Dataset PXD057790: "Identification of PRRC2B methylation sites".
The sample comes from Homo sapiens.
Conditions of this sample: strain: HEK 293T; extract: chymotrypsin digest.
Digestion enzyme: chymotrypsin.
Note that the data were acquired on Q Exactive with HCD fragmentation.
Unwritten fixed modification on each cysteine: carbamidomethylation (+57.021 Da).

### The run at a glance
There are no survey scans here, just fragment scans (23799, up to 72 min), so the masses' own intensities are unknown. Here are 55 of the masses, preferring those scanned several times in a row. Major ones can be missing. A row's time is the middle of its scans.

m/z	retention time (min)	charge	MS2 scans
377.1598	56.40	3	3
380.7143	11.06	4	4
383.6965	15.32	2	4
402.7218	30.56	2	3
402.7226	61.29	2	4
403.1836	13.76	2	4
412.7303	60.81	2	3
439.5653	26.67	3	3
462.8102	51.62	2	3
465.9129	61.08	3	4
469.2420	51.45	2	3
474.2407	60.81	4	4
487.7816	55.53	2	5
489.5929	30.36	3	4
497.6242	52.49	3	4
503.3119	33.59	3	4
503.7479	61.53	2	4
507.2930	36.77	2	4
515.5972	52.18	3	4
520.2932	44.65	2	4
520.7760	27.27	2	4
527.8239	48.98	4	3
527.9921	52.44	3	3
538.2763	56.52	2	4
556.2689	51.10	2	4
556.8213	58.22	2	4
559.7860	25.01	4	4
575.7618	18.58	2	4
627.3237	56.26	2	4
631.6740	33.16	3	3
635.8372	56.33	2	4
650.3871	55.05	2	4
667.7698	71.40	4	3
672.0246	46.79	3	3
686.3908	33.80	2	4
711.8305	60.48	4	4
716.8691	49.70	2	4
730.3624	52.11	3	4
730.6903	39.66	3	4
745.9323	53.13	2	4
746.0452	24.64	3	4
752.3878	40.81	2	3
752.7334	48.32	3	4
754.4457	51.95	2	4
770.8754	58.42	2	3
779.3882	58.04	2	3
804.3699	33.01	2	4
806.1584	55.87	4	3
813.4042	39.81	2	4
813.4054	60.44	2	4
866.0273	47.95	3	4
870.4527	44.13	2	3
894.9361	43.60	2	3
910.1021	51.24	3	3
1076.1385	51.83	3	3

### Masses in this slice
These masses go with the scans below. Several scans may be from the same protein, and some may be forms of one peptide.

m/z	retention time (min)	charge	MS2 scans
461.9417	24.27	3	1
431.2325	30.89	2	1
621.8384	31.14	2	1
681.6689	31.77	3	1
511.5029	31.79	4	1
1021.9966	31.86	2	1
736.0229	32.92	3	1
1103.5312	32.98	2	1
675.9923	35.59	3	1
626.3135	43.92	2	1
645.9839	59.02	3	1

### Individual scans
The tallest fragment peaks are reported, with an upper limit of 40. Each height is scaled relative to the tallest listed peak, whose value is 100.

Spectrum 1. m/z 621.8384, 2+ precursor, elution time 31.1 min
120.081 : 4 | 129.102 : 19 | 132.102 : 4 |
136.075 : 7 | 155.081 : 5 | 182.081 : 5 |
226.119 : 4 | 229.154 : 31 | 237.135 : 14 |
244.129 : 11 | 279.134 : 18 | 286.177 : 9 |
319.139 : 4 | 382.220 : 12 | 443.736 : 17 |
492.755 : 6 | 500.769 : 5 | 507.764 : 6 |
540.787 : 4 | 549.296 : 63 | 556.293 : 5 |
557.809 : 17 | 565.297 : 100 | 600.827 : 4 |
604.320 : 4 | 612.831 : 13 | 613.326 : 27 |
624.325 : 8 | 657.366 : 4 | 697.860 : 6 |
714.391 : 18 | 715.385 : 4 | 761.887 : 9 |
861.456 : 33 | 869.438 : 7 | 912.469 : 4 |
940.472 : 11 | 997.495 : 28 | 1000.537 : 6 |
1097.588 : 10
Best hit: GAPRFGGSRAGPL - 99%
Annotated peaks: 549.296 -> y11-NH3 2+; 861.456 -> y9; 229.154 -> y2; 997.495 -> b11-NH3; 613.326 -> precursor-NH3 2+; 714.391 -> y8; 557.809 -> y11 2+; 443.736 -> b9 2+; 612.831 -> precursor-H2O 2+; 382.220 -> b4; 940.472 -> b10-NH3; 1097.588 -> y11-NH3; 286.177 -> y3; 869.438 -> b9-NH3; 507.764 -> b11 2+; 1000.537 -> y10-NH3; 155.081 -> internal GP; 500.769 -> y10-NH3 2+; 556.293 -> b12 2+; 657.366 -> y7; 226.119 -> b3; 120.081 -> immonium F; 132.102 -> y1

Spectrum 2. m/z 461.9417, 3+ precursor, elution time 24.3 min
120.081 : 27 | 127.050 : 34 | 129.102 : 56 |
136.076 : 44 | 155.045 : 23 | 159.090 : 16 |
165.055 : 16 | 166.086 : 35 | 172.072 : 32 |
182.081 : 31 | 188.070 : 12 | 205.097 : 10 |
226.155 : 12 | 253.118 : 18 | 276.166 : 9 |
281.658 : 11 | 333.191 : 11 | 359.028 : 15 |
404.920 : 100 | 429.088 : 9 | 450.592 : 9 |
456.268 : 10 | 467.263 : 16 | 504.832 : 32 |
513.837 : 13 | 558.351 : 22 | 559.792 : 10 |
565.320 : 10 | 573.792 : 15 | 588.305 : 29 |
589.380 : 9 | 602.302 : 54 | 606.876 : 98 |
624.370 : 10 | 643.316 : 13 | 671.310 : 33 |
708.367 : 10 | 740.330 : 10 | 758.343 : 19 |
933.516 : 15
Best hit: GNPGEKLVKKKW - 90%
Annotated peaks: 404.920 -> y10 3+; 606.876 -> y10 2+; 172.072 -> b2; 155.045 -> b2-NH3; 558.351 -> y9 2+; 159.090 -> immonium W; 333.191 -> y2; 624.370 -> internal PGEKLV; 456.268 -> precursor-NH3 3+; 205.097 -> y1; 589.380 -> y4

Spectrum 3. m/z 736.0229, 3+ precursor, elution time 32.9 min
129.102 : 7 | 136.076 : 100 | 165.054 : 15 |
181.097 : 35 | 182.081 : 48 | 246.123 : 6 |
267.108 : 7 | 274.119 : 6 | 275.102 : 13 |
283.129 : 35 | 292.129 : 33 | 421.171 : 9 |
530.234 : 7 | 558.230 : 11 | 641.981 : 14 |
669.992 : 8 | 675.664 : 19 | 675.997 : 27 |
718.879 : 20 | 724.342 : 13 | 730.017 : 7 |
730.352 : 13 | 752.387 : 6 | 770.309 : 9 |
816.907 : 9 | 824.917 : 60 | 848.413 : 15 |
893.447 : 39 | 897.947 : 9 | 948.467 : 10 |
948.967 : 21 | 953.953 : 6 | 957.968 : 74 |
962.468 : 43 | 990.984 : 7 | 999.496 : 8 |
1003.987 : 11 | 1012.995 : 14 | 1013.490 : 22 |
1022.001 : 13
Best hit: YQEHPDLARRTAQEVETY - 99%
Annotated peaks: 136.076 -> immonium Y; 957.968 -> y16 2+; 824.917 -> y14 2+; 182.081 -> y1; 962.468 -> b16 2+; 893.447 -> y15 2+; 283.129 -> y2; 292.129 -> b2; 1013.490 -> y17-NH3 2+; 948.967 -> y16-H2O 2+; 718.879 -> y12 2+; 848.413 -> b14 2+; 1012.995 -> b17 2+; 275.102 -> b2-NH3; 1022.001 -> y17 2+; 730.352 -> precursor-NH3 3+; 1003.987 -> b17-H2O 2+; 558.230 -> b4; 770.309 -> b6; 897.947 -> b15 2+; 421.171 -> b3; 730.017 -> precursor-H2O 3+; 267.108 -> internal EH; 530.234 -> a4; 953.953 -> b16-NH3 2+; 274.119 -> b2-H2O

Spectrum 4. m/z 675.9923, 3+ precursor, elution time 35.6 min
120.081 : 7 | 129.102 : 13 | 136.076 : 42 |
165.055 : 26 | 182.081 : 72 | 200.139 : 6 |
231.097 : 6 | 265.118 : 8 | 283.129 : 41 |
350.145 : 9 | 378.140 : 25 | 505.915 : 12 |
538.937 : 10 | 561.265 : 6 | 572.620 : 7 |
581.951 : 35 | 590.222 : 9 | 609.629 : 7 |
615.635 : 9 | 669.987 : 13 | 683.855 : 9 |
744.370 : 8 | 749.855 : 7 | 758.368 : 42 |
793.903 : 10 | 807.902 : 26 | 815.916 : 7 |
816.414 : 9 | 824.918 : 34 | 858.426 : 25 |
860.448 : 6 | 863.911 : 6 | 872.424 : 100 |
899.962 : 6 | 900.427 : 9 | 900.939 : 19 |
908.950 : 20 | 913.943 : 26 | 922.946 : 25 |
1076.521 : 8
Compared with scan 3, the neutral mass is about 180.09 Da lighter. The peaks in common include that scan's y1, y2 and y14 2+. Moved by the same mass, divided by the ion's charge: that scan's b4 to 378.140 (b3 here), b6 to 590.222 (b5 here), b14 2+ to 758.368 (b13 2+ here), b15 2+ to 807.902 (b14 2+ here), b16 2+ to 872.424 (b15 2+ here).
Best hit: (-17.03)-QEHPDLARRTAQEVETY - 90%
Annotated peaks: 872.424 -> b15 2+; 182.081 -> y1; 136.076 -> immonium Y; 758.368 -> b13 2+; 283.129 -> y2; 824.918 -> y14 2+; 807.902 -> b14 2+; 913.943 -> b16-H2O 2+; 922.946 -> b16 2+; 378.140 -> b3; 669.987 -> precursor-H2O 3+; 590.222 -> b5; 350.145 -> a3; 816.414 -> y14-H2O 2+ iso1; 265.118 -> y2-H2O; 749.855 -> b13-NH3 2+; 815.916 -> y14-H2O 2+; 863.911 -> b15-NH3 2+; 231.097 -> internal ET

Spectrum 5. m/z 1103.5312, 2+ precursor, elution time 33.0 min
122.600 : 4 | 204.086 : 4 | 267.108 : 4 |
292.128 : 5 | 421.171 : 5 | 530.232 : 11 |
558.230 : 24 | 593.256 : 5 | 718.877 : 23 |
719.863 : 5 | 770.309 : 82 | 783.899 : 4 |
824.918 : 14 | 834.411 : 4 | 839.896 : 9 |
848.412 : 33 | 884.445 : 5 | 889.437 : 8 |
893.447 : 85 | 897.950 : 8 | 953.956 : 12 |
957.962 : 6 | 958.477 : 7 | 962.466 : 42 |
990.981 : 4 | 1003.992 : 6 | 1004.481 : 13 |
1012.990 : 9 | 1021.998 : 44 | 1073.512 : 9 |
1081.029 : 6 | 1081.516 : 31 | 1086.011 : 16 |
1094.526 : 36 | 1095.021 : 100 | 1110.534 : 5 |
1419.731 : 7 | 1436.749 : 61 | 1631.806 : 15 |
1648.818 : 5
Same neutral mass as scan 3, at another charge and at about the same time. The peaks in common include that scan's b15 2+, b16 2+, b17 2+, y12 2+, y14 2+, y15 2+, y16 2+ and y17 2+.
Best hit: YQEHPDLARRTAQEVETY - 99%
Annotated peaks: 1095.021 -> precursor-NH3 2+; 893.447 -> y15 2+; 770.309 -> b6; 1436.749 -> y12; 1021.998 -> y17 2+; 962.466 -> b16 2+; 1094.526 -> precursor-H2O 2+; 848.412 -> b14 2+; 558.230 -> b4; 718.877 -> y12 2+; 1631.806 -> y14-NH3; 824.918 -> y14 2+; 1004.481 -> b17-NH3 2+; 953.956 -> b16-NH3 2+; 530.232 -> a4; 839.896 -> b14-NH3 2+; 1012.990 -> b17 2+; 889.437 -> b15-NH3 2+; 897.950 -> b15 2+; 1419.731 -> y12-NH3; 957.962 -> y16 2+; 1003.992 -> b17-H2O 2+; 719.863 -> b12 2+; 1110.534 -> b9; 421.171 -> b3; 884.445 -> y15-H2O 2+; 1648.818 -> y14; 292.128 -> b2; 783.899 -> b13 2+; 267.108 -> internal EH

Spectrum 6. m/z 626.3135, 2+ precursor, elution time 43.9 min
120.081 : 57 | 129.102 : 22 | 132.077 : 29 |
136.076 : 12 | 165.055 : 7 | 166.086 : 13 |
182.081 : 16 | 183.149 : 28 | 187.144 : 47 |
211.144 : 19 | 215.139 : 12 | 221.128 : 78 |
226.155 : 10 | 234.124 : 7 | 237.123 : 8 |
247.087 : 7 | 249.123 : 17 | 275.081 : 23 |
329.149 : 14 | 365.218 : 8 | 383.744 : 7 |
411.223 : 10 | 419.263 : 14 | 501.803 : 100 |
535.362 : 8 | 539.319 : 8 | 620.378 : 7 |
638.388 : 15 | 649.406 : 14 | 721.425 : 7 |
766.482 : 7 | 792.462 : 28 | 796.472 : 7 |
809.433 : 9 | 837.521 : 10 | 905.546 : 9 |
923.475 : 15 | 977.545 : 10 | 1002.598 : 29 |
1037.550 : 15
Best hit: NCPKPVLNFY - 85%; none of these - 15%
Annotated peaks: 120.081 -> immonium F; 275.081 -> b2; 182.081 -> y1; 923.475 -> b8; 329.149 -> y2; 649.406 -> internal PKPVLN; 136.076 -> immonium Y; 977.545 -> y8; 809.433 -> b7; 535.362 -> internal PKPVL; 247.087 -> a2

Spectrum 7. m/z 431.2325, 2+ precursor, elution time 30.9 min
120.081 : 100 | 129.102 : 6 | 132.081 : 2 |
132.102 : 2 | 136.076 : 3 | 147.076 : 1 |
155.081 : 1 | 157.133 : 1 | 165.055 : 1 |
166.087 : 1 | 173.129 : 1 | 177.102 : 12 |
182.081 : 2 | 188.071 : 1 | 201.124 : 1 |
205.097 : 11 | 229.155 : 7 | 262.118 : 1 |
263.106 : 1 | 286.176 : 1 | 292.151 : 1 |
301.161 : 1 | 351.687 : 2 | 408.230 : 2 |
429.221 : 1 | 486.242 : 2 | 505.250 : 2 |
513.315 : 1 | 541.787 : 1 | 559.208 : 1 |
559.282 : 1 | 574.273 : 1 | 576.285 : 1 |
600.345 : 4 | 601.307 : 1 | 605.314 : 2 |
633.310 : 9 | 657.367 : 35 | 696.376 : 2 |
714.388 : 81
Relative to scan 1, the neutral mass is about 381.21 Da lighter. The peaks in common include scan 1's y1, y2, y3, y7 and y8.
Best hit: FGGSRAGPL - 99%
Annotated peaks: 120.081 -> immonium F; 714.388 -> y8; 657.367 -> y7; 177.102 -> a2; 205.097 -> b2; 633.310 -> b7; 229.155 -> y2; 600.345 -> y6; 505.250 -> b5; 696.376 -> y8-H2O; 132.102 -> y1; 605.314 -> a7; 286.176 -> y3; 513.315 -> y5; 155.081 -> internal GP; 301.161 -> internal GSR; 576.285 -> b6; 262.118 -> b3

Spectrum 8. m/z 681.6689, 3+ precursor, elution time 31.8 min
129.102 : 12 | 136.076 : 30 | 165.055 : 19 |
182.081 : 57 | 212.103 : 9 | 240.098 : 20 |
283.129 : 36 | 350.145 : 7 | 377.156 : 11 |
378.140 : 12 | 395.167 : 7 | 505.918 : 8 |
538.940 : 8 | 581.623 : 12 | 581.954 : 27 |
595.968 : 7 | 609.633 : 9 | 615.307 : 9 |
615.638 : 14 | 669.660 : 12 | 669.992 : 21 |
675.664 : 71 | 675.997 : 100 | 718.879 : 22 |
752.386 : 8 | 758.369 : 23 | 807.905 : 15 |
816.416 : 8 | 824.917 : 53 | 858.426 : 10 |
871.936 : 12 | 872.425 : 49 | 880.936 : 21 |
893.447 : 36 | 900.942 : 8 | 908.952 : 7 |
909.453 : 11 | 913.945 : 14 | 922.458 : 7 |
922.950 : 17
Relative to scan 4, this peptide measures about 17.03 Da heavier. Recurring here: scan 4's y1, y2 and y14 2+. Shifted by that mass, divided by the ion's charge: that scan's b3 to 395.167, b14 2+ to 816.416, b15 2+ to 880.936.
Best hit: QEHPDLARRTAQEVETY - 90%
Annotated peaks: 675.997 -> precursor-NH3 3+; 675.664 -> precursor-H2O 3+; 182.081 -> y1; 824.917 -> y14 2+; 872.425 -> b15-NH3 2+; 893.447 -> y15 2+; 283.129 -> y2; 136.076 -> immonium Y; 758.369 -> b13-NH3 2+; 718.879 -> y12 2+; 880.936 -> b15 2+; 240.098 -> b2-H2O; 922.950 -> b16-NH3 2+; 807.905 -> b14-NH3 2+; 378.140 -> b3-NH3; 871.936 -> b15-H2O 2+; 377.156 -> b3-H2O; 816.416 -> b14 2+; 595.968 -> y15 3+; 922.458 -> b16-H2O 2+; 395.167 -> b3; 350.145 -> internal HPD

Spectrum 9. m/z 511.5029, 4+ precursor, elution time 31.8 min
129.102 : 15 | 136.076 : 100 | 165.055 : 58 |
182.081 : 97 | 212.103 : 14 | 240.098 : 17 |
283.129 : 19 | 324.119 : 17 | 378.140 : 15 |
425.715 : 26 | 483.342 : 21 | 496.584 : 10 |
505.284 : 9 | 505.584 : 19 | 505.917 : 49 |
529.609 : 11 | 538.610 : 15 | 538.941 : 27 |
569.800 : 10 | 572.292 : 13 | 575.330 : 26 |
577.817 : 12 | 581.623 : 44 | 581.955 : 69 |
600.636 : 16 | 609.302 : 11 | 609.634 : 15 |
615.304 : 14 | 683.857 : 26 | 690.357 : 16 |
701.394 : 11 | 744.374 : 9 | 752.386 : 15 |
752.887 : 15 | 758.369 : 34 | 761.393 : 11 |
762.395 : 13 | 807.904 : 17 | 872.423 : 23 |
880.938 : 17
Same neutral mass as scan 8, at another charge and at about the same time. Recurring here: scan 8's b15 2+, y1 and y2.
Best hit: QEHPDLARRTAQEVETY - 60%; none of these - 40%
Annotated peaks: 136.076 -> immonium Y; 182.081 -> y1; 758.369 -> b13-NH3 2+; 872.423 -> b15-NH3 2+; 283.129 -> y2; 807.904 -> b14-NH3 2+; 240.098 -> b2-H2O; 880.938 -> b15 2+; 378.140 -> b3-NH3

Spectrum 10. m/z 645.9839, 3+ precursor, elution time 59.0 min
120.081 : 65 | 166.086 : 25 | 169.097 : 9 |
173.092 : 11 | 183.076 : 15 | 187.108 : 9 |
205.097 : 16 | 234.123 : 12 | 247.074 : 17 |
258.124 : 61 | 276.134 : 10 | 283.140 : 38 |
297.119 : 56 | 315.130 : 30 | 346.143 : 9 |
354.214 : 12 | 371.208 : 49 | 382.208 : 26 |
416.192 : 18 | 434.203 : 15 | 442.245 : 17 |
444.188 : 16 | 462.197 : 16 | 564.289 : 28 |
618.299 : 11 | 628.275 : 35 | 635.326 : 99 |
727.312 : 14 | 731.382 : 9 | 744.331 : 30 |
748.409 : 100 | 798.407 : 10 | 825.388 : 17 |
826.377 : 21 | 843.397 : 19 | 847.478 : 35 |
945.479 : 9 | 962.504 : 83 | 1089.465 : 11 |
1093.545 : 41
Best hit: EANFPANVMDVIARQNF - 99%
Annotated peaks: 748.409 -> y6; 635.326 -> y5; 962.504 -> y8; 120.081 -> immonium F; 297.119 -> b3-H2O; 1093.545 -> y9; 283.140 -> internal PAN; 847.478 -> y7; 628.275 -> internal PANVMD; 315.130 -> b3; 744.331 -> b7; 564.289 -> y4; 382.208 -> internal PANV; 166.086 -> y1; 826.377 -> b8-NH3; 843.397 -> b8; 416.192 -> internal ANVM; 825.388 -> b8-H2O; 247.074 -> internal MD; 444.188 -> b4-H2O; 462.197 -> b4; 183.076 -> b2-H2O; 434.203 -> a4; 1089.465 -> b10; 618.299 -> y5-NH3; 173.092 -> a2; 346.143 -> internal VMD; 945.479 -> y8-NH3; 731.382 -> y6-NH3; 169.097 -> internal PA

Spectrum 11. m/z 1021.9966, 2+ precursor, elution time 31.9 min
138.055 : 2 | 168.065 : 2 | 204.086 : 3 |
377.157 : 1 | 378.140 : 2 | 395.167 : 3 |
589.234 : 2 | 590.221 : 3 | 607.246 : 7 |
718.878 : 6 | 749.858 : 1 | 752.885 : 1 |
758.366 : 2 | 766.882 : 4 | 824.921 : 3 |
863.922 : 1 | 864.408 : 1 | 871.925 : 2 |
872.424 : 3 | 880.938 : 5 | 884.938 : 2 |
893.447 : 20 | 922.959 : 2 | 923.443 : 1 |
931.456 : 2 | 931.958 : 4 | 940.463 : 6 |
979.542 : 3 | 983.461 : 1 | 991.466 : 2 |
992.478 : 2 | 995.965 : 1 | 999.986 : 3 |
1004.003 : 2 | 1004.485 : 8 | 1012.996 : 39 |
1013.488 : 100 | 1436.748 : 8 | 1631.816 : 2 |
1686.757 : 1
Same neutral mass as scan 8, at another charge and at about the same time. Shared peaks include that scan's b3, b15 2+, y12 2+, y14 2+ and y15 2+.
Best hit: QEHPDLARRTAQEVETY - 90%
Annotated peaks: 1013.488 -> precursor-NH3 2+; 1012.996 -> precursor-H2O 2+; 893.447 -> y15 2+; 1436.748 -> y12; 607.246 -> b5; 718.878 -> y12 2+; 880.938 -> b15 2+; 766.882 -> b13 2+; 931.958 -> b16 2+ iso1; 824.921 -> y14 2+; 395.167 -> b3; 872.424 -> b15-NH3 2+; 590.221 -> b5-NH3; 589.234 -> b5-H2O; 931.456 -> b16 2+; 1631.816 -> b14; 758.366 -> b13-NH3 2+; 884.938 -> y15-NH3 2+; 378.140 -> b3-NH3; 871.925 -> b15-H2O 2+; 377.157 -> b3-H2O

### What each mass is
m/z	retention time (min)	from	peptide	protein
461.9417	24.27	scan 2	GNPGEKLVKKKW	DDX5
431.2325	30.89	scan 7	FGGSRAGPL	DDX5
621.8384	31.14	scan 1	GAPRFGGSRAGPL	DDX5
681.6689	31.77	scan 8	QEHPDLARRTAQEVETY	DDX5
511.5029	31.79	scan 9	QEHPDLARRTAQEVETY (uncertain)	DDX5, if the peptide is right
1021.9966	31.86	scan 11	QEHPDLARRTAQEVETY	DDX5
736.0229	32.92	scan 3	YQEHPDLARRTAQEVETY	DDX5
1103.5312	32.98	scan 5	YQEHPDLARRTAQEVETY	DDX5
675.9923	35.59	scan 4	(-17.03)-QEHPDLARRTAQEVETY	DDX5
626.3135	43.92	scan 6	NCPKPVLNFY	DDX5
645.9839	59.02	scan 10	EANFPANVMDVIARQNF	DDX5

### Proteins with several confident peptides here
- Scans 1, 2, 3, 4, 5, 6, 7, 8, 10 and 11: 7 peptides of Probable ATP-dependent RNA helicase DDX5 (DDX5, P17844). These scans cover residues 17-29, 35-46, 59-76 and 88-114 of its 614 residues. Scan 9 may belong here too.